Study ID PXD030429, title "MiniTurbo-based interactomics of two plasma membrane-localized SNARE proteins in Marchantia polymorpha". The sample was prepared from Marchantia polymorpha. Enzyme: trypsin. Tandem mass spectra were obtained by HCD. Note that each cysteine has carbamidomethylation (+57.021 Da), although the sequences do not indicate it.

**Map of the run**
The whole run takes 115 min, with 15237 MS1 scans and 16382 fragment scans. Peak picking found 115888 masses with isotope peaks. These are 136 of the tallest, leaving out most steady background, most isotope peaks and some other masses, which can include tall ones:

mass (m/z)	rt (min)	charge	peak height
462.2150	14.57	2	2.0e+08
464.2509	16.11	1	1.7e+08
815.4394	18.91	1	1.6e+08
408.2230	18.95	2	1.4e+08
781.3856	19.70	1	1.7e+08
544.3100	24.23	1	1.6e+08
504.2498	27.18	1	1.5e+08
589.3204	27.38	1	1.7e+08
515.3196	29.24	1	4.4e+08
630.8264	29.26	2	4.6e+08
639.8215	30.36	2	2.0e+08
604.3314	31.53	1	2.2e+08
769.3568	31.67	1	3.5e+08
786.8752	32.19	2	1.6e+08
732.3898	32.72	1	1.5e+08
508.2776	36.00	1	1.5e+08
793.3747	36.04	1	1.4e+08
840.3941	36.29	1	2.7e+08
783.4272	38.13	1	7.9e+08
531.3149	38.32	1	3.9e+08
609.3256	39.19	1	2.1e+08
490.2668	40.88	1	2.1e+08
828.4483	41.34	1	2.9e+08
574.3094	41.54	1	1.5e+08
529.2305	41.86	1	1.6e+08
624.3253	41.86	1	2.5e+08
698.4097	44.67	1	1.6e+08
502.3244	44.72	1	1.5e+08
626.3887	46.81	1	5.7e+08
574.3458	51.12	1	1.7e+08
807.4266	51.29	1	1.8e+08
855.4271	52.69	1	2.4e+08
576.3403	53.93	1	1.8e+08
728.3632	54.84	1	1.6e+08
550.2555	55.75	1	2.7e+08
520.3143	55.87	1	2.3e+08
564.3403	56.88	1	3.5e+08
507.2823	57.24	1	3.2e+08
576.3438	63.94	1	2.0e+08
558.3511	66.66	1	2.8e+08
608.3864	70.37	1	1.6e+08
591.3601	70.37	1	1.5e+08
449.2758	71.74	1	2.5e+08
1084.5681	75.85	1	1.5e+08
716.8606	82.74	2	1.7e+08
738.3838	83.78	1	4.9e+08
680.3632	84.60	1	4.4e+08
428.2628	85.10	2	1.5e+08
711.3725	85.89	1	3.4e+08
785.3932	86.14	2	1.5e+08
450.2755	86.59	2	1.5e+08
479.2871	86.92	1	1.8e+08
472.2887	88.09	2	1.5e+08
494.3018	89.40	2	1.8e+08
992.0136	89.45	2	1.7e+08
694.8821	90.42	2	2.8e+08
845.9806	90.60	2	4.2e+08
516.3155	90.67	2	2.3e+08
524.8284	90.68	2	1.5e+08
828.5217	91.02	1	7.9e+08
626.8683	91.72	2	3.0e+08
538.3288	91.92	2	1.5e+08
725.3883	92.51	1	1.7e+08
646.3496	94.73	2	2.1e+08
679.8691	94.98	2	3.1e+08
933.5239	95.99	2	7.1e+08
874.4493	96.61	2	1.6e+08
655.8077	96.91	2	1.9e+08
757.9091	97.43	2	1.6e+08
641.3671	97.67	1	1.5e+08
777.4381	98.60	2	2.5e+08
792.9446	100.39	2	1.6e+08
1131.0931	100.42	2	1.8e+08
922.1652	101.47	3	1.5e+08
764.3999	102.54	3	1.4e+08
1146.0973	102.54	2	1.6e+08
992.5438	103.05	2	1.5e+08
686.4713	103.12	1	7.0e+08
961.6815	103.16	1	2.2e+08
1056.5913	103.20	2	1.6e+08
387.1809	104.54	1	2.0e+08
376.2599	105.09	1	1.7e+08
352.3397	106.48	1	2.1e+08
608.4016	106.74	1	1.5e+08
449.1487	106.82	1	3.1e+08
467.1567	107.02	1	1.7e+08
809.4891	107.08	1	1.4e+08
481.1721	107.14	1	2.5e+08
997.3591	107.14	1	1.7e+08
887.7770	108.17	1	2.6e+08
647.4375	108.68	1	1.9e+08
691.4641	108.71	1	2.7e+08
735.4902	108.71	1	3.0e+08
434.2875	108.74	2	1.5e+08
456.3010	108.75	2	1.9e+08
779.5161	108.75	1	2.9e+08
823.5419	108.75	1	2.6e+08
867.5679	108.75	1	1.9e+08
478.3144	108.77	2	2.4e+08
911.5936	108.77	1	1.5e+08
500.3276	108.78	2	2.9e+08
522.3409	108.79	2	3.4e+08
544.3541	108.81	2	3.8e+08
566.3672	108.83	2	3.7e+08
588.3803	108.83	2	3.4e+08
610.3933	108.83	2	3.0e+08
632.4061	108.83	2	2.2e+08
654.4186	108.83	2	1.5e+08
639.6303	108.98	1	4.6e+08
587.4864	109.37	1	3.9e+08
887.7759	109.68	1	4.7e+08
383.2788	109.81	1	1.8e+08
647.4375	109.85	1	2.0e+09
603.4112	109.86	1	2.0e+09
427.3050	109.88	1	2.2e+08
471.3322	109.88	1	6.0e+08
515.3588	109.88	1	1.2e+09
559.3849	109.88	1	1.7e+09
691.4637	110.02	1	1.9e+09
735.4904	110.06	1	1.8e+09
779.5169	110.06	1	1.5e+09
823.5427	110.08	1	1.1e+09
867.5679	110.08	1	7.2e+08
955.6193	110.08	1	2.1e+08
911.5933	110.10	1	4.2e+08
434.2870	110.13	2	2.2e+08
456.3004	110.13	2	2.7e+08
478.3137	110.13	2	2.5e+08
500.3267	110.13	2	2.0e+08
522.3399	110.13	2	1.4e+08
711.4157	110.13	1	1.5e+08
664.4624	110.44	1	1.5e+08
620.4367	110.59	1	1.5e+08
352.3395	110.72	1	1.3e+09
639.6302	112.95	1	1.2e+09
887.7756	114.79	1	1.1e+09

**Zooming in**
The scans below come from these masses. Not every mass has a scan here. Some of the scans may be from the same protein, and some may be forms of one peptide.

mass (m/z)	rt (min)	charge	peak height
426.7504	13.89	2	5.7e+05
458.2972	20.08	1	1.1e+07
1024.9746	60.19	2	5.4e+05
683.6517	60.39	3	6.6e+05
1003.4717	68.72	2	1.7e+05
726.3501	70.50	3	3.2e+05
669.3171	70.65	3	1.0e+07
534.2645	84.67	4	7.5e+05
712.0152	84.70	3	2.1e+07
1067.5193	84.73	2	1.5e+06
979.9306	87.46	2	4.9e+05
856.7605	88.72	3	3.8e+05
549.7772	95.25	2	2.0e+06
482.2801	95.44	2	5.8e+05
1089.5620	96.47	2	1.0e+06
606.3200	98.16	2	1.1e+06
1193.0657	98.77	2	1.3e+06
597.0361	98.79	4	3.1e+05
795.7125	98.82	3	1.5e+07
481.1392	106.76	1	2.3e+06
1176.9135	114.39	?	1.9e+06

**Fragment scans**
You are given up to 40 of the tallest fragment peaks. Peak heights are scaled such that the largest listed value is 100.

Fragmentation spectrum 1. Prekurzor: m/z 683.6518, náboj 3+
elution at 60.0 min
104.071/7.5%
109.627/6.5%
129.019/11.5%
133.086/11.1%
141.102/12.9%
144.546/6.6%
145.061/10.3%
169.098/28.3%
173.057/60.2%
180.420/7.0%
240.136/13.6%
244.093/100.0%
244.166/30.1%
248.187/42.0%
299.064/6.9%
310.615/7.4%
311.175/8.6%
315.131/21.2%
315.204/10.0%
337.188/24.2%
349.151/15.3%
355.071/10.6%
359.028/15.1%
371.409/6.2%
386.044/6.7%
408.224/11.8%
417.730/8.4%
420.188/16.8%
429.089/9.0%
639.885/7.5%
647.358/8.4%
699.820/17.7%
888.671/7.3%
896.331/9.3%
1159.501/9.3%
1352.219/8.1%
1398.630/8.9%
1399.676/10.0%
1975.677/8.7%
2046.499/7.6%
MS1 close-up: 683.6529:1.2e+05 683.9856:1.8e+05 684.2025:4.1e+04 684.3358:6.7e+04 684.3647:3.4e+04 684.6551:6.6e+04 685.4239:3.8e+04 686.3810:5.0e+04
Proposed peptide: [Carbamyl]-EAAPAPAPAAADDDEEVAAPK (tentative, 40%)
Source protein: Uncharacterized protein (Mp_7g04100, A0AAF6BVZ3), if the peptide is right
Peak assignments:
104.071/7.5% [unknown]
109.627/6.5% [unknown]
129.019/11.5% [unknown]
133.086/11.1% [unknown]
141.102/12.9% [internal-AP-CO]
144.546/6.6% [unknown]
145.061/10.3% [a1+]
169.098/28.3% [internal-AP]
173.057/60.2% [b1+]
180.420/7.0% [unknown]
240.136/13.6% [internal-AAP]
244.093/100.0% [b2+]
244.166/30.1% [y2+]
248.187/42.0% [unknown]
299.064/6.9% [unknown]
310.615/7.4% [unknown]
311.175/8.6% [internal-AAPA]
315.131/21.2% [b3+]
315.204/10.0% [y3+]
337.188/24.2% [internal-APAP]
349.151/15.3% [unknown]
355.071/10.6% [unknown]
359.028/15.1% [unknown]
371.409/6.2% [unknown]
386.044/6.7% [unknown]
408.224/11.8% [internal-PAPAA]
417.730/8.4% [unknown]
420.188/16.8% [unknown]
429.089/9.0% [unknown]
639.885/7.5% [unknown]
647.358/8.4% [unknown]
699.820/17.7% [y14++]
888.671/7.3% [unknown]
896.331/9.3% [unknown]
1159.501/9.3% [y11+]
1352.219/8.1% [unknown]
1398.630/8.9% [y14+]
1399.676/10.0% [unknown]
1975.677/8.7% [unknown]
2046.499/7.6% [unknown]

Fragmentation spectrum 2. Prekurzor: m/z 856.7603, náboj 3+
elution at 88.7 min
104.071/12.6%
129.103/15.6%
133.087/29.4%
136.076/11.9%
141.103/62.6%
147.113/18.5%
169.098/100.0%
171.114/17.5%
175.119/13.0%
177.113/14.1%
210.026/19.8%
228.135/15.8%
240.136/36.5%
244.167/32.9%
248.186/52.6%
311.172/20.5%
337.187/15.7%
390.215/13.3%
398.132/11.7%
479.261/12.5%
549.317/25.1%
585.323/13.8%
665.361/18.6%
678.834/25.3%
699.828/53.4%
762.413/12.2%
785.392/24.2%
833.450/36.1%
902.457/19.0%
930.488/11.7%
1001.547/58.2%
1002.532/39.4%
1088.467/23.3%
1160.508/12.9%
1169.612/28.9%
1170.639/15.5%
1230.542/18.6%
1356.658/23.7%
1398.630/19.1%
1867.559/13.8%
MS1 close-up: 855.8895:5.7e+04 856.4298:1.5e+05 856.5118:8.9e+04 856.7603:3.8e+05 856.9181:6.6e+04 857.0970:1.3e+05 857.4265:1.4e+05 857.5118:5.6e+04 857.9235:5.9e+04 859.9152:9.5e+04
Proposed peptide: APPAPKEAAPAPAPAAADDDEEVAAPK picked at isotope +1 (fairly confident, 90%)
Source protein: Uncharacterized protein (Mp_7g04100, A0AAF6BVZ3)
Peak assignments:
104.071/12.6% [unknown]
129.103/15.6% [y1-H2O+]
133.087/29.4% [unknown]
136.076/11.9% [unknown]
141.103/62.6% [a2+]
147.113/18.5% [y1+]
169.098/100.0% [b2+]
171.114/17.5% [internal-VA]
175.119/13.0% [unknown]
177.113/14.1% [unknown]
210.026/19.8% [unknown]
228.135/15.8% [unknown]
240.136/36.5% [internal-AAP]
244.167/32.9% [y2+]
248.186/52.6% [unknown]
311.172/20.5% [internal-AAPA]
337.187/15.7% [b4+]
390.215/13.3% [unknown]
398.132/11.7% [unknown]
479.261/12.5% [internal-PAPAAA]
549.317/25.1% [unknown]
585.323/13.8% [b13++]
665.361/18.6% [unknown]
678.834/25.3% [unknown]
699.828/53.4% [y14++]
762.413/12.2% [b8+]
785.392/24.2% [unknown]
833.450/36.1% [b9+]
902.457/19.0% [unknown]
930.488/11.7% [b10+]
1001.547/58.2% [b11+]
1002.532/39.4% [unknown]
1088.467/23.3% [y10+]
1160.508/12.9% [unknown]
1169.612/28.9% [b13+]
1170.639/15.5% [unknown]
1230.542/18.6% [y12+]
1356.658/23.7% [unknown]
1398.630/19.1% [y14+]
1867.559/13.8% [unknown]

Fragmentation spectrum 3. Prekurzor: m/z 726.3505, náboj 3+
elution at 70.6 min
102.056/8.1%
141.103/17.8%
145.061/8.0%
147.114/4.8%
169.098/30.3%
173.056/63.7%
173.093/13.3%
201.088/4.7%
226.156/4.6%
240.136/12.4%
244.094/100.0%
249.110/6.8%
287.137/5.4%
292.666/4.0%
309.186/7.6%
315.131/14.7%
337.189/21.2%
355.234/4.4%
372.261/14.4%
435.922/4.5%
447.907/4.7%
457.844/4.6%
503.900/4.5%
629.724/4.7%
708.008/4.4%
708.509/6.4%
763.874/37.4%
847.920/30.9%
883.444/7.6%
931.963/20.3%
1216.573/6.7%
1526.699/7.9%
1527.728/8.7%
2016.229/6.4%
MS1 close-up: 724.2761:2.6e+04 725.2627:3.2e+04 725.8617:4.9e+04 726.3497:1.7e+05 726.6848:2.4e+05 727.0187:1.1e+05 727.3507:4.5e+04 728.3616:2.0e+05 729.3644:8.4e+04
Proposed peptide: [Carbamyl]-EAAPAPAPAAADDDEEVAAPKK (tentative, 40%)
Source protein: Uncharacterized protein (Mp_7g04100, A0AAF6BVZ3), if the peptide is right
Peak assignments:
102.056/8.1% [imm(E)]
141.103/17.8% [internal-AP-CO]
145.061/8.0% [a1+]
147.114/4.8% [y1+]
169.098/30.3% [internal-AP]
173.056/63.7% [b1+]
173.093/13.3% [unknown]
201.088/4.7% [unknown]
226.156/4.6% [internal-PK]
240.136/12.4% [internal-AAP]
244.094/100.0% [b2+]
249.110/6.8% [unknown]
287.137/5.4% [a3+]
292.666/4.0% [unknown]
309.186/7.6% [unknown]
315.131/14.7% [b3+]
337.189/21.2% [internal-APAP]
355.234/4.4% [y3-NH3+]
372.261/14.4% [y3+]
435.922/4.5% [unknown]
447.907/4.7% [unknown]
457.844/4.6% [unknown]
503.900/4.5% [unknown]
629.724/4.7% [unknown]
708.008/4.4% [unknown]
708.509/6.4% [unknown]
763.874/37.4% [y15++]
847.920/30.9% [y17++]
883.444/7.6% [y18++]
931.963/20.3% [y19++]
1216.573/6.7% [y11+]
1526.699/7.9% [unknown]
1527.728/8.7% [unknown]
2016.229/6.4% [unknown]

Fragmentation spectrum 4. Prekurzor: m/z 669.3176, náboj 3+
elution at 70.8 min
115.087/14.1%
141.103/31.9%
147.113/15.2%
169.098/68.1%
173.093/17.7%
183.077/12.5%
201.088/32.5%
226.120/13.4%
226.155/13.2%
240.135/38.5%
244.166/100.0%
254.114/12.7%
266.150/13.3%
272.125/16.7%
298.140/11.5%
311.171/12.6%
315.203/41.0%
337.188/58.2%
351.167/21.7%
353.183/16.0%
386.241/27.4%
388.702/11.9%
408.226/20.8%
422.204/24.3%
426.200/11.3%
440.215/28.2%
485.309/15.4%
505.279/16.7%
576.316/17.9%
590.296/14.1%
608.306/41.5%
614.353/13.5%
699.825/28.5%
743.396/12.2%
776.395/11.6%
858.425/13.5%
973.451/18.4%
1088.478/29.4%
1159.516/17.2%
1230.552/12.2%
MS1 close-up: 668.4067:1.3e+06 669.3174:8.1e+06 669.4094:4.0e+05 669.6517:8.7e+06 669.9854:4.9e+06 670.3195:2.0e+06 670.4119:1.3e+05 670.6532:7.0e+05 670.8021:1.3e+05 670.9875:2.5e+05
Proposed peptide: EAAPAPAPAAADDDEEVAAPK (confident, 99%)
Source protein: Uncharacterized protein (Mp_7g04100, A0AAF6BVZ3)
Peak assignments:
115.087/14.1% [unknown]
141.103/31.9% [internal-AP-CO]
147.113/15.2% [y1+]
169.098/68.1% [internal-AP]
173.093/17.7% [a2+]
183.077/12.5% [b2-H2O+]
201.088/32.5% [b2+]
226.120/13.4% [unknown]
226.155/13.2% [y2-H2O+]
240.135/38.5% [internal-AAP]
244.166/100.0% [y2+]
254.114/12.7% [b3-H2O+]
266.150/13.3% [internal-PAP]
272.125/16.7% [b3+]
298.140/11.5% [unknown]
311.171/12.6% [internal-AAPA]
315.203/41.0% [y3+]
337.188/58.2% [internal-APAP]
351.167/21.7% [b4-H2O+]
353.183/16.0% [unknown]
386.241/27.4% [y4+]
388.702/11.9% [unknown]
408.226/20.8% [internal-PAPAA]
422.204/24.3% [b5-H2O+]
426.200/11.3% [internal-PAAAD]
440.215/28.2% [b5+]
485.309/15.4% [y5+]
505.279/16.7% [internal-PAPAPA]
576.316/17.9% [unknown]
590.296/14.1% [b7-H2O+]
608.306/41.5% [b7+]
614.353/13.5% [y6+]
699.825/28.5% [y14++]
743.396/12.2% [y7+]
776.395/11.6% [b9+]
858.425/13.5% [y8+]
973.451/18.4% [y9+]
1088.478/29.4% [y10+]
1159.516/17.2% [y11+]
1230.552/12.2% [y12+]

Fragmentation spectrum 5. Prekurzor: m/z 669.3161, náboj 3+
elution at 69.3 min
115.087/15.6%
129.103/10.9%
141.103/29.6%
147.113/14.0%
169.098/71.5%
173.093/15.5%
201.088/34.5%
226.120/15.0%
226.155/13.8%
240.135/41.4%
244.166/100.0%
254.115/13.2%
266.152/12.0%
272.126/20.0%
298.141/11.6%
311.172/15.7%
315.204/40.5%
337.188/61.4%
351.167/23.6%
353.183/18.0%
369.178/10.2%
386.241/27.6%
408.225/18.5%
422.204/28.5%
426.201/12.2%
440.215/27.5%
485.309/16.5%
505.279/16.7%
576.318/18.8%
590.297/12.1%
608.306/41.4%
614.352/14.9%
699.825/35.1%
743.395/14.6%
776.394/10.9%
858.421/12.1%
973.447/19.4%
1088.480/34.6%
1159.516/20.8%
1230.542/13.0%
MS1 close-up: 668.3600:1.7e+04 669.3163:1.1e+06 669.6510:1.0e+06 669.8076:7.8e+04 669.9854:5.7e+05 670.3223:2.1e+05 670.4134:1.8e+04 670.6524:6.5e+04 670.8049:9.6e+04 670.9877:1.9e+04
The same precursor as scan 4, but 2 min earlier. Recurring here: that scan's y6+, y7+, y8+, y9+, y10+, y11+, y12+ and y14++.
Proposed peptide: EAAPAPAPAAADDDEEVAAPK (confident, 99%)
Source protein: Uncharacterized protein (Mp_7g04100, A0AAF6BVZ3)
Peak assignments:
115.087/15.6% [unknown]
129.103/10.9% [y1-H2O+]
141.103/29.6% [internal-AP-CO]
147.113/14.0% [y1+]
169.098/71.5% [internal-AP]
173.093/15.5% [a2+]
201.088/34.5% [b2+]
226.120/15.0% [unknown]
226.155/13.8% [y2-H2O+]
240.135/41.4% [internal-AAP]
244.166/100.0% [y2+]
254.115/13.2% [b3-H2O+]
266.152/12.0% [internal-PAP]
272.126/20.0% [b3+]
298.141/11.6% [unknown]
311.172/15.7% [internal-AAPA]
315.204/40.5% [y3+]
337.188/61.4% [internal-APAP]
351.167/23.6% [b4-H2O+]
353.183/18.0% [unknown]
369.178/10.2% [b4+]
386.241/27.6% [y4+]
408.225/18.5% [internal-PAPAA]
422.204/28.5% [b5-H2O+]
426.201/12.2% [internal-PAAAD]
440.215/27.5% [b5+]
485.309/16.5% [y5+]
505.279/16.7% [internal-PAPAPA]
576.318/18.8% [unknown]
590.297/12.1% [b7-H2O+]
608.306/41.4% [b7+]
614.352/14.9% [y6+]
699.825/35.1% [y14++]
743.395/14.6% [y7+]
776.394/10.9% [b9+]
858.421/12.1% [y8+]
973.447/19.4% [y9+]
1088.480/34.6% [y10+]
1159.516/20.8% [y11+]
1230.542/13.0% [y12+]

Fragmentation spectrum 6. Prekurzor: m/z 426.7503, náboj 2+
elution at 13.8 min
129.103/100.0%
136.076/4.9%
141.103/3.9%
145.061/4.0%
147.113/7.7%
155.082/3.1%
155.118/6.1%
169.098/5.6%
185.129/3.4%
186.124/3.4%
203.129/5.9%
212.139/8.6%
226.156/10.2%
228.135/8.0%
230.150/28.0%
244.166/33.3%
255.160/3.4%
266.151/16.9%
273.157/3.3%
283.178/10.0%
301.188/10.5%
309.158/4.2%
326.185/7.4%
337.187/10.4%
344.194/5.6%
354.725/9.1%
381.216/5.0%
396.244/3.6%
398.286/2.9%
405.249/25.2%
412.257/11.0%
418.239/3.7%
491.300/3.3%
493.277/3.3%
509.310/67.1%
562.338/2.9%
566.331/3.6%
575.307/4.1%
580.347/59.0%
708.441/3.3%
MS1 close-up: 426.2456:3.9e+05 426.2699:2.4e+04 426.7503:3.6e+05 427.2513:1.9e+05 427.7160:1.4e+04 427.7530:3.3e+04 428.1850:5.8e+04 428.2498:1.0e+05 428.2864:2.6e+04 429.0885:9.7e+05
Proposed peptide: [Carbamyl]-TKAPPAPK (fairly confident, 85%)
Source protein: Uncharacterized protein (Mp_7g04100, A0AAF6BVZ3)
Peak assignments:
129.103/100.0% [y1-H2O+]
136.076/4.9% [unknown]
141.103/3.9% [internal-AP-CO]
145.061/4.0% [b1+]
147.113/7.7% [y1+]
155.082/3.1% [unknown]
155.118/6.1% [unknown]
169.098/5.6% [internal-AP]
185.129/3.4% [unknown]
186.124/3.4% [unknown]
203.129/5.9% [unknown]
212.139/8.6% [unknown]
226.156/10.2% [y2-H2O+]
228.135/8.0% [unknown]
230.150/28.0% [unknown]
244.166/33.3% [y2+]
255.160/3.4% [y5++]
266.151/16.9% [internal-APP]
273.157/3.3% [b2+]
283.178/10.0% [unknown]
301.188/10.5% [unknown]
309.158/4.2% [unknown]
326.185/7.4% [b3-H2O+]
337.187/10.4% [internal-APPA]
344.194/5.6% [b3+]
354.725/9.1% [y7++]
381.216/5.0% [unknown]
396.244/3.6% [unknown]
398.286/2.9% [unknown]
405.249/25.2% [unknown]
412.257/11.0% [y4+]
418.239/3.7% [precursor-NH3++]
491.300/3.3% [unknown]
493.277/3.3% [unknown]
509.310/67.1% [y5+]
562.338/2.9% [unknown]
566.331/3.6% [unknown]
575.307/4.1% [unknown]
580.347/59.0% [y6+]
708.441/3.3% [y7+]

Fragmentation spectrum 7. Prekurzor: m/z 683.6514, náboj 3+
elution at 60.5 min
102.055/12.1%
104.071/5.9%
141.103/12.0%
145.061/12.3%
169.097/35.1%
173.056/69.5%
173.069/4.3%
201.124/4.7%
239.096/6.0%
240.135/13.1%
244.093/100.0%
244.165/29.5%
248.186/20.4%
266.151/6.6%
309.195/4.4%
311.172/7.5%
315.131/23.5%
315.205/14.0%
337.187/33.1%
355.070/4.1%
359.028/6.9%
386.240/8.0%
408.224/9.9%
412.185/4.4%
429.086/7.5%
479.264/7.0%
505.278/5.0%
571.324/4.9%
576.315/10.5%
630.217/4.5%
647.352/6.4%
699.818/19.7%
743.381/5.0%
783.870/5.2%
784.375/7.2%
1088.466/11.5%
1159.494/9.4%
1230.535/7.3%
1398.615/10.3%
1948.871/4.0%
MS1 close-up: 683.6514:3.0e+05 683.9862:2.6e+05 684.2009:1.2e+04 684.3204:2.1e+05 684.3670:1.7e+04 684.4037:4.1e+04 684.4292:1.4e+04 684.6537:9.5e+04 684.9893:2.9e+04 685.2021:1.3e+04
Against scan 4, the neutral mass is about 43.00 Da heavier. The peaks in common include that scan's y2+, y3+, y4+, y7+, y10+, y11+, y12+ and y14++. Moved by the same mass: scan 4's b2+ to 244.093, b3+ to 315.131.
Proposed peptide: [Carbamyl]-EAAPAPAPAAADDDEEVAAPK (fairly confident, 90%)
Source protein: Uncharacterized protein (Mp_7g04100, A0AAF6BVZ3)
Peak assignments:
102.055/12.1% [imm(E)]
104.071/5.9% [unknown]
141.103/12.0% [internal-AP-CO]
145.061/12.3% [a1+]
169.097/35.1% [internal-AP]
173.056/69.5% [b1+]
173.069/4.3% [unknown]
201.124/4.7% [unknown]
239.096/6.0% [unknown]
240.135/13.1% [internal-AAP]
244.093/100.0% [b2+]
244.165/29.5% [y2+]
248.186/20.4% [unknown]
266.151/6.6% [internal-PAP]
309.195/4.4% [unknown]
311.172/7.5% [internal-AAPA]
315.131/23.5% [b3+]
315.205/14.0% [y3+]
337.187/33.1% [internal-APAP]
355.070/4.1% [unknown]
359.028/6.9% [unknown]
386.240/8.0% [y4+]
408.224/9.9% [internal-PAPAA]
412.185/4.4% [b4+]
429.086/7.5% [unknown]
479.264/7.0% [internal-PAPAAA]
505.278/5.0% [internal-PAPAPA]
571.324/4.9% [unknown]
576.315/10.5% [unknown]
630.217/4.5% [unknown]
647.352/6.4% [unknown]
699.818/19.7% [y14++]
743.381/5.0% [y7+]
783.870/5.2% [y16++]
784.375/7.2% [y16++ iso1]
1088.466/11.5% [y10+]
1159.494/9.4% [y11+]
1230.535/7.3% [y12+]
1398.615/10.3% [y14+]
1948.871/4.0% [unknown]

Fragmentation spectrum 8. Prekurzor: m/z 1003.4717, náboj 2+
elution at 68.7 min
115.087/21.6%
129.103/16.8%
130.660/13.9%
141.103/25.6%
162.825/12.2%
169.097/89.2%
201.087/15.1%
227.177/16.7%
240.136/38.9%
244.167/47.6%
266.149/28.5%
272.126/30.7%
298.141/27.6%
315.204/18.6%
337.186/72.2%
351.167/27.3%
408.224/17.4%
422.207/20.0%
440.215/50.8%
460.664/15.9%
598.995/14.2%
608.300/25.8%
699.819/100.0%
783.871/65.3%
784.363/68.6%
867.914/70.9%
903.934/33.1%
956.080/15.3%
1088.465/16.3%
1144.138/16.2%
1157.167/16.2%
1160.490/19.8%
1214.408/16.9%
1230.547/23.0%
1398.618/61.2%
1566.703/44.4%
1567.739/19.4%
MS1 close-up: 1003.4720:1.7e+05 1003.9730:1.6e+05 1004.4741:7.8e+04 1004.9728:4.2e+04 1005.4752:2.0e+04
The same neutral mass as scan 4, at another charge, but 2 min earlier. The peaks in common include that scan's b3+, b5+, b7+, y2+, y3+, y10+, y12+ and y14++.
Proposed peptide: EAAPAPAPAAADDDEEVAAPK (fairly confident, 90%)
Source protein: Uncharacterized protein (Mp_7g04100, A0AAF6BVZ3)
Peak assignments:
115.087/21.6% [unknown]
129.103/16.8% [y1-H2O+]
130.660/13.9% [unknown]
141.103/25.6% [internal-AP-CO]
162.825/12.2% [unknown]
169.097/89.2% [internal-AP]
201.087/15.1% [b2+]
227.177/16.7% [unknown]
240.136/38.9% [internal-AAP]
244.167/47.6% [y2+]
266.149/28.5% [internal-PAP]
272.126/30.7% [b3+]
298.141/27.6% [unknown]
315.204/18.6% [y3+]
337.186/72.2% [internal-APAP]
351.167/27.3% [b4-H2O+]
408.224/17.4% [internal-PAPAA]
422.207/20.0% [b5-H2O+]
440.215/50.8% [b5+]
460.664/15.9% [unknown]
598.995/14.2% [unknown]
608.300/25.8% [b7+]
699.819/100.0% [y14++]
783.871/65.3% [y16++]
784.363/68.6% [unknown]
867.914/70.9% [y18++]
903.934/33.1% [unknown]
956.080/15.3% [unknown]
1088.465/16.3% [y10+]
1144.138/16.2% [unknown]
1157.167/16.2% [unknown]
1160.490/19.8% [unknown]
1214.408/16.9% [unknown]
1230.547/23.0% [y12+]
1398.618/61.2% [y14+]
1566.703/44.4% [y16+]
1567.739/19.4% [unknown]

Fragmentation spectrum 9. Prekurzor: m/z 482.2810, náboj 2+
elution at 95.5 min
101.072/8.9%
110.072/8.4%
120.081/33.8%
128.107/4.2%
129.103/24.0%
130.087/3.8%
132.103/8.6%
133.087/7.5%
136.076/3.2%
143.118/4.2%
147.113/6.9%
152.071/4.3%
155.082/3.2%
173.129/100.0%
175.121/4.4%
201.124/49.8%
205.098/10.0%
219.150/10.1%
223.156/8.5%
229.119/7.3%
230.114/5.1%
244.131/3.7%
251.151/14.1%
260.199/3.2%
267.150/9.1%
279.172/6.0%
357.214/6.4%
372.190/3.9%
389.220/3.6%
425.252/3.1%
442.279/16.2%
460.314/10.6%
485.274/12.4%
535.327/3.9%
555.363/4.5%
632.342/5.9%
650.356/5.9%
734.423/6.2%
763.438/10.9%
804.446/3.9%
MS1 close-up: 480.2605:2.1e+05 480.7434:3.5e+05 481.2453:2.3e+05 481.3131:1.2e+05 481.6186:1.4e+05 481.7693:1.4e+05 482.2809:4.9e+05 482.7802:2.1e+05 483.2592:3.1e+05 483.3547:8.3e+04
Proposed peptide: TVIDKQFL (confident, 99%)
Source protein: Uncharacterized protein (Mp_7g04100, A0AAF6BVZ3)
Peak assignments:
101.072/8.9% [imm(Q)]
110.072/8.4% [unknown]
120.081/33.8% [imm(F)]
128.107/4.2% [unknown]
129.103/24.0% [unknown]
130.087/3.8% [unknown]
132.103/8.6% [y1+]
133.087/7.5% [unknown]
136.076/3.2% [unknown]
143.118/4.2% [unknown]
147.113/6.9% [unknown]
152.071/4.3% [unknown]
155.082/3.2% [unknown]
173.129/100.0% [a2+]
175.121/4.4% [unknown]
201.124/49.8% [b2+]
205.098/10.0% [unknown]
219.150/10.1% [unknown]
223.156/8.5% [unknown]
229.119/7.3% [internal-ID]
230.114/5.1% [unknown]
244.131/3.7% [internal-DK]
251.151/14.1% [unknown]
260.199/3.2% [unknown]
267.150/9.1% [unknown]
279.172/6.0% [y2+]
357.214/6.4% [internal-IDK]
372.190/3.9% [internal-DKQ]
389.220/3.6% [y3-H2O+]
425.252/3.1% [unknown]
442.279/16.2% [unknown]
460.314/10.6% [unknown]
485.274/12.4% [internal-IDKQ]
535.327/3.9% [y4+]
555.363/4.5% [unknown]
632.342/5.9% [y5-H2O+]
650.356/5.9% [y5+]
734.423/6.2% [unknown]
763.438/10.9% [y6+]
804.446/3.9% [unknown]

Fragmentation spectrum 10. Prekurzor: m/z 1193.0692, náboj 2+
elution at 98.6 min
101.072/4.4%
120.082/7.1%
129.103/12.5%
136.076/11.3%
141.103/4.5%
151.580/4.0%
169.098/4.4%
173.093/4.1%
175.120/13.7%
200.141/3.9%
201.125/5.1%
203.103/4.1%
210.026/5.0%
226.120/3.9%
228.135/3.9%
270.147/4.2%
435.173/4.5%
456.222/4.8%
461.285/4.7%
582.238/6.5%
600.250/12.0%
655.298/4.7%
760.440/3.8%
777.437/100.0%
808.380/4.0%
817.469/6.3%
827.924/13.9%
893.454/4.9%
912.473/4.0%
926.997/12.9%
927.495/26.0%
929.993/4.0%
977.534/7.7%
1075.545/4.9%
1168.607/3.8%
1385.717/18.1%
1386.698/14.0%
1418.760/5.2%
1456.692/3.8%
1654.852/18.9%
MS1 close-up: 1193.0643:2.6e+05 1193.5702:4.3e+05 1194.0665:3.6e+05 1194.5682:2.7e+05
Proposed peptide: MGYTFMPTAPNVEEGAVEASKR (fairly confident, 90%)
Source protein: Uncharacterized protein (Mp_7g04100, A0AAF6BVZ3)
Peak assignments:
101.072/4.4% [unknown]
120.082/7.1% [imm(F)]
129.103/12.5% [unknown]
136.076/11.3% [imm(Y)]
141.103/4.5% [unknown]
151.580/4.0% [unknown]
169.098/4.4% [unknown]
173.093/4.1% [unknown]
175.120/13.7% [y1+]
200.141/3.9% [unknown]
201.125/5.1% [unknown]
203.103/4.1% [unknown]
210.026/5.0% [unknown]
226.120/3.9% [unknown]
228.135/3.9% [internal-GAV]
270.147/4.2% [internal-PTA]
435.173/4.5% [b4-H2O+]
456.222/4.8% [unknown]
461.285/4.7% [y4+]
582.238/6.5% [b5-H2O+]
600.250/12.0% [b5+]
655.298/4.7% [unknown]
760.440/3.8% [y7+]
777.437/100.0% [unknown]
808.380/4.0% [unknown]
817.469/6.3% [y8+]
827.924/13.9% [y16++]
893.454/4.9% [y17++]
912.473/4.0% [unknown]
926.997/12.9% [unknown]
927.495/26.0% [unknown]
929.993/4.0% [unknown]
977.534/7.7% [unknown]
1075.545/4.9% [y10+]
1168.607/3.8% [unknown]
1385.717/18.1% [y13+]
1386.698/14.0% [unknown]
1418.760/5.2% [unknown]
1456.692/3.8% [unknown]
1654.852/18.9% [y16+]

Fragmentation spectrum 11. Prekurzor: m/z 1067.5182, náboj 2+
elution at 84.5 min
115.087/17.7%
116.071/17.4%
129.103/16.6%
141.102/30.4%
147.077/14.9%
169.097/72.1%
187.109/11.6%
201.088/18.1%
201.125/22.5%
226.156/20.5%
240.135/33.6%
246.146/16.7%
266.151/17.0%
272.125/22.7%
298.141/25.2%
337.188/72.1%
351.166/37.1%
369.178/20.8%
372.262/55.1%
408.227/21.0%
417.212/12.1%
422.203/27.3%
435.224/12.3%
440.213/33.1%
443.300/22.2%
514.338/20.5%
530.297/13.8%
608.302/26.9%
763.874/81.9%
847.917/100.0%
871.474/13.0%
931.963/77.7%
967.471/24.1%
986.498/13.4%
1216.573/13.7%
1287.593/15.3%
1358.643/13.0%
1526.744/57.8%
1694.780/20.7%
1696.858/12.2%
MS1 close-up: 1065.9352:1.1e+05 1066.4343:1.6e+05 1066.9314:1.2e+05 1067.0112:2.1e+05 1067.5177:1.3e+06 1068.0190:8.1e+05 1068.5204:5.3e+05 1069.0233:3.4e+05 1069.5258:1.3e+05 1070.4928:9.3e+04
Against scan 4, the neutral mass is about 128.09 Da heavier. The peaks in common include that scan's b2+, b3+, b5+ and b7+. Moved by the same mass: scan 4's y2+ to 372.262 (y3+ here), y3+ to 443.300 (y4+ here), y4+ to 514.338 (y5+ here), y10+ to 1216.573 (y11+ here), y11+ to 1287.593 (y12+ here).
Proposed peptide: EAAPAPAPAAADDDEEVAAPKK (confident, 99%)
Source protein: Uncharacterized protein (Mp_7g04100, A0AAF6BVZ3)
Peak assignments:
115.087/17.7% [unknown]
116.071/17.4% [unknown]
129.103/16.6% [y1-H2O+]
141.102/30.4% [internal-AP-CO]
147.077/14.9% [unknown]
169.097/72.1% [internal-AP]
187.109/11.6% [unknown]
201.088/18.1% [b2+]
201.125/22.5% [unknown]
226.156/20.5% [internal-PK]
240.135/33.6% [internal-AAP]
246.146/16.7% [unknown]
266.151/17.0% [internal-PAP]
272.125/22.7% [b3+]
298.141/25.2% [unknown]
337.188/72.1% [internal-APAP]
351.166/37.1% [b4-H2O+]
369.178/20.8% [b4+]
372.262/55.1% [y3+]
408.227/21.0% [internal-PAPAA]
417.212/12.1% [unknown]
422.203/27.3% [b5-H2O+]
435.224/12.3% [unknown]
440.213/33.1% [b5+]
443.300/22.2% [y4+]
514.338/20.5% [y5+]
530.297/13.8% [unknown]
608.302/26.9% [b7+]
763.874/81.9% [y15++]
847.917/100.0% [y17++]
871.474/13.0% [unknown]
931.963/77.7% [y19++]
967.471/24.1% [y20++]
986.498/13.4% [unknown]
1216.573/13.7% [y11+]
1287.593/15.3% [y12+]
1358.643/13.0% [y13+]
1526.744/57.8% [y15+]
1694.780/20.7% [unknown]
1696.858/12.2% [unknown]

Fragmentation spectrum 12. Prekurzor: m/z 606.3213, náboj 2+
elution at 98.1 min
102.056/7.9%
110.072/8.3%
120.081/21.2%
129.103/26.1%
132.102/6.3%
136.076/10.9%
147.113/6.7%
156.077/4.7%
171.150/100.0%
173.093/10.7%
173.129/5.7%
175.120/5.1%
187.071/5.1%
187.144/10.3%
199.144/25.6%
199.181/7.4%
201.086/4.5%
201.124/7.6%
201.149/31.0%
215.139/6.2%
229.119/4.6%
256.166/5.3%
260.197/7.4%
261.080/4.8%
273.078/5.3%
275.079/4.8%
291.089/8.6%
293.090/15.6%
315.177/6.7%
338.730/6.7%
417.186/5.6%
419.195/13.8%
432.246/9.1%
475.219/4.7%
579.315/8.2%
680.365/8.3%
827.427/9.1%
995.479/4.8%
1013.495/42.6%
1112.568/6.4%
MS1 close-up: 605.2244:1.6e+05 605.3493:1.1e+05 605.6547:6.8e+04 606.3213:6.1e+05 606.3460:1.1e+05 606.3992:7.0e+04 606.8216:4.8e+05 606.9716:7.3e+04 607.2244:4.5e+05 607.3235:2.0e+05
Proposed peptide: VVGEFTFGDKL (confident, 99%)
Source protein: Uncharacterized protein (Mp_7g04100, A0AAF6BVZ3)
Peak assignments:
102.056/7.9% [imm(E)]
110.072/8.3% [unknown]
120.081/21.2% [imm(F)]
129.103/26.1% [unknown]
132.102/6.3% [y1+]
136.076/10.9% [unknown]
147.113/6.7% [unknown]
156.077/4.7% [unknown]
171.150/100.0% [a2+]
173.093/10.7% [unknown]
173.129/5.7% [unknown]
175.120/5.1% [unknown]
187.071/5.1% [internal-GE]
187.144/10.3% [unknown]
199.144/25.6% [b2+]
199.181/7.4% [unknown]
201.086/4.5% [unknown]
201.124/7.6% [unknown]
201.149/31.0% [unknown]
215.139/6.2% [unknown]
229.119/4.6% [unknown]
256.166/5.3% [b3+]
260.197/7.4% [y2+]
261.080/4.8% [unknown]
273.078/5.3% [unknown]
275.079/4.8% [unknown]
291.089/8.6% [unknown]
293.090/15.6% [unknown]
315.177/6.7% [unknown]
338.730/6.7% [unknown]
417.186/5.6% [unknown]
419.195/13.8% [unknown]
432.246/9.1% [y4+]
475.219/4.7% [unknown]
579.315/8.2% [y5+]
680.365/8.3% [y6+]
827.427/9.1% [y7+]
995.479/4.8% [y9-H2O+]
1013.495/42.6% [y9+]
1112.568/6.4% [y10+]

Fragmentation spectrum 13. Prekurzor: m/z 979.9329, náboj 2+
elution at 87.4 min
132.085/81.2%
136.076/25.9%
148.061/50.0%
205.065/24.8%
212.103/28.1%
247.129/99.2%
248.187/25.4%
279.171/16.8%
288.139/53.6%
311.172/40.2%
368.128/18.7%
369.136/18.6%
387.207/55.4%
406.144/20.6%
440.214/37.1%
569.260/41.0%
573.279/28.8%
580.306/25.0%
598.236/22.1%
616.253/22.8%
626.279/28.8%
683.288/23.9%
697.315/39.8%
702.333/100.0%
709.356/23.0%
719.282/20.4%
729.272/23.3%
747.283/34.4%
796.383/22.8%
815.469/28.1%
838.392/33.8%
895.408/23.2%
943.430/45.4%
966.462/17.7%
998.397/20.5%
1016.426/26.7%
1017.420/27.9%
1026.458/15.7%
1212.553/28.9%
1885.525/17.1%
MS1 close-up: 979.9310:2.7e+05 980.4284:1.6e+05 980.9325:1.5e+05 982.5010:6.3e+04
Proposed peptide: M[Oxidation]GYTFMPTAPNVEEGAVE (fairly confident, 90%)
Source protein: Uncharacterized protein (Mp_7g04100, A0AAF6BVZ3)
Peak assignments:
132.085/81.2% [unknown]
136.076/25.9% [imm(Y)]
148.061/50.0% [y1+]
205.065/24.8% [b2+]
212.103/28.1% [unknown]
247.129/99.2% [y2+]
248.187/25.4% [unknown]
279.171/16.8% [unknown]
288.139/53.6% [unknown]
311.172/40.2% [internal-PNV]
368.128/18.7% [b3+]
369.136/18.6% [unknown]
387.207/55.4% [unknown]
406.144/20.6% [unknown]
440.214/37.1% [internal-PNVE]
569.260/41.0% [internal-PNVEE]
573.279/28.8% [unknown]
580.306/25.0% [internal-PTAPNV]
598.236/22.1% [b5-H2O+]
616.253/22.8% [b5+]
626.279/28.8% [internal-PNVEEG]
683.288/23.9% [b6-CH4SO+]
697.315/39.8% [unknown]
702.333/100.0% [unknown]
709.356/23.0% [unknown]
719.282/20.4% [unknown]
729.272/23.3% [b6-H2O+]
747.283/34.4% [b6+]
796.383/22.8% [unknown]
815.469/28.1% [unknown]
838.392/33.8% [unknown]
895.408/23.2% [unknown]
943.430/45.4% [y9+]
966.462/17.7% [unknown]
998.397/20.5% [b9-H2O+]
1016.426/26.7% [b9+]
1017.420/27.9% [unknown]
1026.458/15.7% [unknown]
1212.553/28.9% [y12+]
1885.525/17.1% [unknown]

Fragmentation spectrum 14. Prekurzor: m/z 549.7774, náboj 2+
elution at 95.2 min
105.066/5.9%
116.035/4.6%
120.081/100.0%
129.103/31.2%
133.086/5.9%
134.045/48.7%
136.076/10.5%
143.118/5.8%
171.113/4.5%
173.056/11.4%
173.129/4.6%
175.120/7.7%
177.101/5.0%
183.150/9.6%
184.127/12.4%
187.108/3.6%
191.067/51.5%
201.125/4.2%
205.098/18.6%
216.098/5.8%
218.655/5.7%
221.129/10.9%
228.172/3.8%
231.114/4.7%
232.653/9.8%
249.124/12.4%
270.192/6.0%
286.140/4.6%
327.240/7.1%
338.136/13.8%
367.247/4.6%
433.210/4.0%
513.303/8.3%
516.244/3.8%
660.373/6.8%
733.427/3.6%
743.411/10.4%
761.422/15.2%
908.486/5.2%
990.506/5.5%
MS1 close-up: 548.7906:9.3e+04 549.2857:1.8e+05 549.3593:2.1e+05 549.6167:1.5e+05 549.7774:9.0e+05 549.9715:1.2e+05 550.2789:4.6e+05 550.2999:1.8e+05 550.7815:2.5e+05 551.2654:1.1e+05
Proposed peptide: KVVGEFTFGD (confident, 99%)
Source protein: Uncharacterized protein (Mp_7g04100, A0AAF6BVZ3)
Peak assignments:
105.066/5.9% [unknown]
116.035/4.6% [y1-H2O+]
120.081/100.0% [imm(F)]
129.103/31.2% [unknown]
133.086/5.9% [unknown]
134.045/48.7% [y1+]
136.076/10.5% [unknown]
143.118/5.8% [unknown]
171.113/4.5% [unknown]
173.056/11.4% [y2-H2O+]
173.129/4.6% [unknown]
175.120/7.7% [unknown]
177.101/5.0% [internal-FG-CO]
183.150/9.6% [unknown]
184.127/12.4% [unknown]
187.108/3.6% [unknown]
191.067/51.5% [y2+]
201.125/4.2% [unknown]
205.098/18.6% [internal-FG]
216.098/5.8% [unknown]
218.655/5.7% [unknown]
221.129/10.9% [internal-FT-CO]
228.172/3.8% [b2+]
231.114/4.7% [internal-FT-H2O]
232.653/9.8% [unknown]
249.124/12.4% [internal-FT]
270.192/6.0% [unknown]
286.140/4.6% [internal-VGE]
327.240/7.1% [b3+]
338.136/13.8% [y3+]
367.247/4.6% [unknown]
433.210/4.0% [internal-VGEF]
513.303/8.3% [b5+]
516.244/3.8% [unknown]
660.373/6.8% [b6+]
733.427/3.6% [a7+]
743.411/10.4% [b7-H2O+]
761.422/15.2% [b7+]
908.486/5.2% [b8+]
990.506/5.5% [unknown]

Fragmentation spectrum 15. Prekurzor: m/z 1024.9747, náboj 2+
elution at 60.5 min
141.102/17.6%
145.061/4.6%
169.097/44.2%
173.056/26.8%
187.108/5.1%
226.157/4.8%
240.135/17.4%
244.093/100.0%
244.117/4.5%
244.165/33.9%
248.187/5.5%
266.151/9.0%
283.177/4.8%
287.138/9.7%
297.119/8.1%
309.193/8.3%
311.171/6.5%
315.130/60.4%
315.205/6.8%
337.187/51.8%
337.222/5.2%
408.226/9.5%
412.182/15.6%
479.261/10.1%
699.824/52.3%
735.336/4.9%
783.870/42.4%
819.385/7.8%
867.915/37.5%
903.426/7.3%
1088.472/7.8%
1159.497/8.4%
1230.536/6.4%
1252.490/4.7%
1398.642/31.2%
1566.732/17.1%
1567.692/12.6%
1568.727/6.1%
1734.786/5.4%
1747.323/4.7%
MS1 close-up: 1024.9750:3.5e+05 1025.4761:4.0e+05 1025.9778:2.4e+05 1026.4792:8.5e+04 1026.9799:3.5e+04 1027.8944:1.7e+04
Same neutral mass as scan 7, in a different charge state and at about the same time. The peaks in common include scan 7's y2+, y3+, y10+, y11+, y12+, y14+, y14++ and y16++.
Proposed peptide: [Carbamyl]-EAAPAPAPAAADDDEEVAAPK (fairly confident, 90%)
Source protein: Uncharacterized protein (Mp_7g04100, A0AAF6BVZ3)
Peak assignments:
141.102/17.6% [internal-AP-CO]
145.061/4.6% [a1+]
169.097/44.2% [internal-AP]
173.056/26.8% [b1+]
187.108/5.1% [unknown]
226.157/4.8% [y2-H2O+]
240.135/17.4% [internal-AAP]
244.093/100.0% [b2+]
244.117/4.5% [unknown]
244.165/33.9% [y2+]
248.187/5.5% [unknown]
266.151/9.0% [internal-PAP]
283.177/4.8% [unknown]
287.138/9.7% [a3+]
297.119/8.1% [b3-H2O+]
309.193/8.3% [unknown]
311.171/6.5% [internal-AAPA]
315.130/60.4% [b3+]
315.205/6.8% [y3+]
337.187/51.8% [internal-APAP]
337.222/5.2% [unknown]
408.226/9.5% [internal-PAPAA]
412.182/15.6% [b4+]
479.261/10.1% [internal-PAPAAA]
699.824/52.3% [y14++]
735.336/4.9% [y15++]
783.870/42.4% [y16++]
819.385/7.8% [b9+]
867.915/37.5% [y18++]
903.426/7.3% [y19++]
1088.472/7.8% [y10+]
1159.497/8.4% [y11+]
1230.536/6.4% [y12+]
1252.490/4.7% [unknown]
1398.642/31.2% [y14+]
1566.732/17.1% [y16+]
1567.692/12.6% [unknown]
1568.727/6.1% [unknown]
1734.786/5.4% [y18+]
1747.323/4.7% [unknown]

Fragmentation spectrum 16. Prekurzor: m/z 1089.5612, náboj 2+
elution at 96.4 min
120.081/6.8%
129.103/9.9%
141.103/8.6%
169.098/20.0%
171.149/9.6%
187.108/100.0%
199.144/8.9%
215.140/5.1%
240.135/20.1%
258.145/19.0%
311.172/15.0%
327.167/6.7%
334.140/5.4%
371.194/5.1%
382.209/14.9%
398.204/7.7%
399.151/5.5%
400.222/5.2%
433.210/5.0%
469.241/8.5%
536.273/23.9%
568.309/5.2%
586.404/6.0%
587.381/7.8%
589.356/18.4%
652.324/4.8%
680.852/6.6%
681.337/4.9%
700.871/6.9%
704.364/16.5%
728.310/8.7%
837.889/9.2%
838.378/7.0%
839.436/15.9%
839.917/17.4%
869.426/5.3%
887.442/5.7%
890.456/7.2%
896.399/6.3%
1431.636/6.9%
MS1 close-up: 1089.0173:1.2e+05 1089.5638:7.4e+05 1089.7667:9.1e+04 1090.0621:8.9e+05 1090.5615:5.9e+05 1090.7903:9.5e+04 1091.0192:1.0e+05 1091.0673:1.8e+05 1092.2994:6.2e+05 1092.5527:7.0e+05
Proposed peptide: VVGEFTFGDKLTTQSPAAAAPA (tentative, 60%)
Source protein: Uncharacterized protein (Mp_7g04100, A0AAF6BVZ3), if the peptide is right
Peak assignments:
120.081/6.8% [imm(F)]
129.103/9.9% [unknown]
141.103/8.6% [unknown]
169.098/20.0% [y2-H2O+]
171.149/9.6% [a2+]
187.108/100.0% [y2+]
199.144/8.9% [b2+]
215.140/5.1% [unknown]
240.135/20.1% [y3-H2O+]
258.145/19.0% [y3+]
311.172/15.0% [y4-H2O+]
327.167/6.7% [internal-SPAA]
334.140/5.4% [internal-GEF]
371.194/5.1% [unknown]
382.209/14.9% [internal-PAAAA]
398.204/7.7% [unknown]
399.151/5.5% [unknown]
400.222/5.2% [y5+]
433.210/5.0% [internal-VGEF]
469.241/8.5% [unknown]
536.273/23.9% [unknown]
568.309/5.2% [y7+]
586.404/6.0% [unknown]
587.381/7.8% [unknown]
589.356/18.4% [unknown]
652.324/4.8% [unknown]
680.852/6.6% [unknown]
681.337/4.9% [unknown]
700.871/6.9% [unknown]
704.364/16.5% [unknown]
728.310/8.7% [unknown]
837.889/9.2% [unknown]
838.378/7.0% [unknown]
839.436/15.9% [unknown]
839.917/17.4% [unknown]
869.426/5.3% [unknown]
887.442/5.7% [unknown]
890.456/7.2% [unknown]
896.399/6.3% [unknown]
1431.636/6.9% [unknown]

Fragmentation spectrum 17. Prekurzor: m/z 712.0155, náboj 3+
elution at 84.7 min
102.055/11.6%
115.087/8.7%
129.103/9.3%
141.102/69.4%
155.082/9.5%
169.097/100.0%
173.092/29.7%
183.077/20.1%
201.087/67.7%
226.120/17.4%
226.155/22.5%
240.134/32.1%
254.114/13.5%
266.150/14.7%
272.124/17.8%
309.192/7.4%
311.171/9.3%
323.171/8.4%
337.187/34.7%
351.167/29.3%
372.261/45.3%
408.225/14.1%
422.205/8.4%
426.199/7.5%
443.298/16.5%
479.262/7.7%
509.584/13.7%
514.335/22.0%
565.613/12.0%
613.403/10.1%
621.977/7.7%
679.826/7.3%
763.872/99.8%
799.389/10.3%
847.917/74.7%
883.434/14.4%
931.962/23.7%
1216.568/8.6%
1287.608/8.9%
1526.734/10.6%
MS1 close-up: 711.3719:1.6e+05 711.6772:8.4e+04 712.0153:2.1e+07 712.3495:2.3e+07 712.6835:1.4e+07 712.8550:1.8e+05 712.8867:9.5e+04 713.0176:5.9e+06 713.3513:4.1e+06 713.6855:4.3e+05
Same neutral mass as scan 11, in a different charge state and at about the same time. The peaks in common include that scan's y4+, y5+, y11+, y12+, y15+, y15++, y17++ and y19++.
Proposed peptide: EAAPAPAPAAADDDEEVAAPKK (confident, 99%)
Source protein: Uncharacterized protein (Mp_7g04100, A0AAF6BVZ3)
Peak assignments:
102.055/11.6% [a1+]
115.087/8.7% [unknown]
129.103/9.3% [y1-H2O+]
141.102/69.4% [internal-AP-CO]
155.082/9.5% [unknown]
169.097/100.0% [internal-AP]
173.092/29.7% [a2+]
183.077/20.1% [b2-H2O+]
201.087/67.7% [b2+]
226.120/17.4% [unknown]
226.155/22.5% [internal-PK]
240.134/32.1% [internal-AAP]
254.114/13.5% [b3-H2O+]
266.150/14.7% [internal-PAP]
272.124/17.8% [b3+]
309.192/7.4% [unknown]
311.171/9.3% [internal-AAPA]
323.171/8.4% [unknown]
337.187/34.7% [internal-APAP]
351.167/29.3% [b4-H2O+]
372.261/45.3% [y3+]
408.225/14.1% [internal-PAPAA]
422.205/8.4% [b5-H2O+]
426.199/7.5% [internal-PAAAD]
443.298/16.5% [y4+]
479.262/7.7% [internal-PAPAAA]
509.584/13.7% [unknown]
514.335/22.0% [y5+]
565.613/12.0% [unknown]
613.403/10.1% [y6+]
621.977/7.7% [unknown]
679.826/7.3% [y13++]
763.872/99.8% [y15++]
799.389/10.3% [y16++]
847.917/74.7% [y17++]
883.434/14.4% [y18++]
931.962/23.7% [y19++]
1216.568/8.6% [y11+]
1287.608/8.9% [y12+]
1526.734/10.6% [y15+]

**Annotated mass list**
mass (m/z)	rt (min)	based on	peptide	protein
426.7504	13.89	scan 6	[Carbamyl]-TKAPPAPK	Uncharacterized protein (A0AAF6BVZ3)
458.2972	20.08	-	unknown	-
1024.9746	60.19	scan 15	[Carbamyl]-EAAPAPAPAAADDDEEVAAPK	Uncharacterized protein (A0AAF6BVZ3)
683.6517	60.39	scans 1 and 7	[Carbamyl]-EAAPAPAPAAADDDEEVAAPK	Uncharacterized protein (A0AAF6BVZ3)
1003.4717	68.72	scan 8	EAAPAPAPAAADDDEEVAAPK	Uncharacterized protein (A0AAF6BVZ3)
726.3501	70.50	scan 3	[Carbamyl]-EAAPAPAPAAADDDEEVAAPKK (only a guess)	Uncharacterized protein (A0AAF6BVZ3), if the peptide is right
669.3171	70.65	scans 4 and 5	EAAPAPAPAAADDDEEVAAPK	Uncharacterized protein (A0AAF6BVZ3)
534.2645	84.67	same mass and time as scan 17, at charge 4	EAAPAPAPAAADDDEEVAAPKK	Uncharacterized protein (A0AAF6BVZ3)
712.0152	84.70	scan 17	EAAPAPAPAAADDDEEVAAPKK	Uncharacterized protein (A0AAF6BVZ3)
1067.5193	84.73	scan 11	EAAPAPAPAAADDDEEVAAPKK	Uncharacterized protein (A0AAF6BVZ3)
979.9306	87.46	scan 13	M[Oxidation]GYTFMPTAPNVEEGAVE	Uncharacterized protein (A0AAF6BVZ3)
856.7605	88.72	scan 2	APPAPKEAAPAPAPAAADDDEEVAAPK picked at isotope +1	Uncharacterized protein (A0AAF6BVZ3)
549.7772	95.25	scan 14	KVVGEFTFGD	Uncharacterized protein (A0AAF6BVZ3)
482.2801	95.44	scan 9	TVIDKQFL	Uncharacterized protein (A0AAF6BVZ3)
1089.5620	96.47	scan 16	VVGEFTFGDKLTTQSPAAAAPA (uncertain)	Uncharacterized protein (A0AAF6BVZ3), if the peptide is right
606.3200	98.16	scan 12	VVGEFTFGDKL	Uncharacterized protein (A0AAF6BVZ3)
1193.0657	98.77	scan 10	MGYTFMPTAPNVEEGAVEASKR	Uncharacterized protein (A0AAF6BVZ3)
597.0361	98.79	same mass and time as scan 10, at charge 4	MGYTFMPTAPNVEEGAVEASKR	Uncharacterized protein (A0AAF6BVZ3)
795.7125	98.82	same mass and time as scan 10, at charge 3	MGYTFMPTAPNVEEGAVEASKR	Uncharacterized protein (A0AAF6BVZ3)
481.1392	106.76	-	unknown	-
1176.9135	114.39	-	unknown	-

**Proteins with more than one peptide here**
- Scans 2, 4, 5, 6, 7, 8, 9, 10, 11, 12, 13, 14, 15 and 17: 9 peptides of Uncharacterized protein (Mp_7g04100, A0AAF6BVZ3). These scans cover residues 114-135, 172-179, 200-211 and 233-262 of its 423 residues. Scans 1, 3 and 16 may belong here too.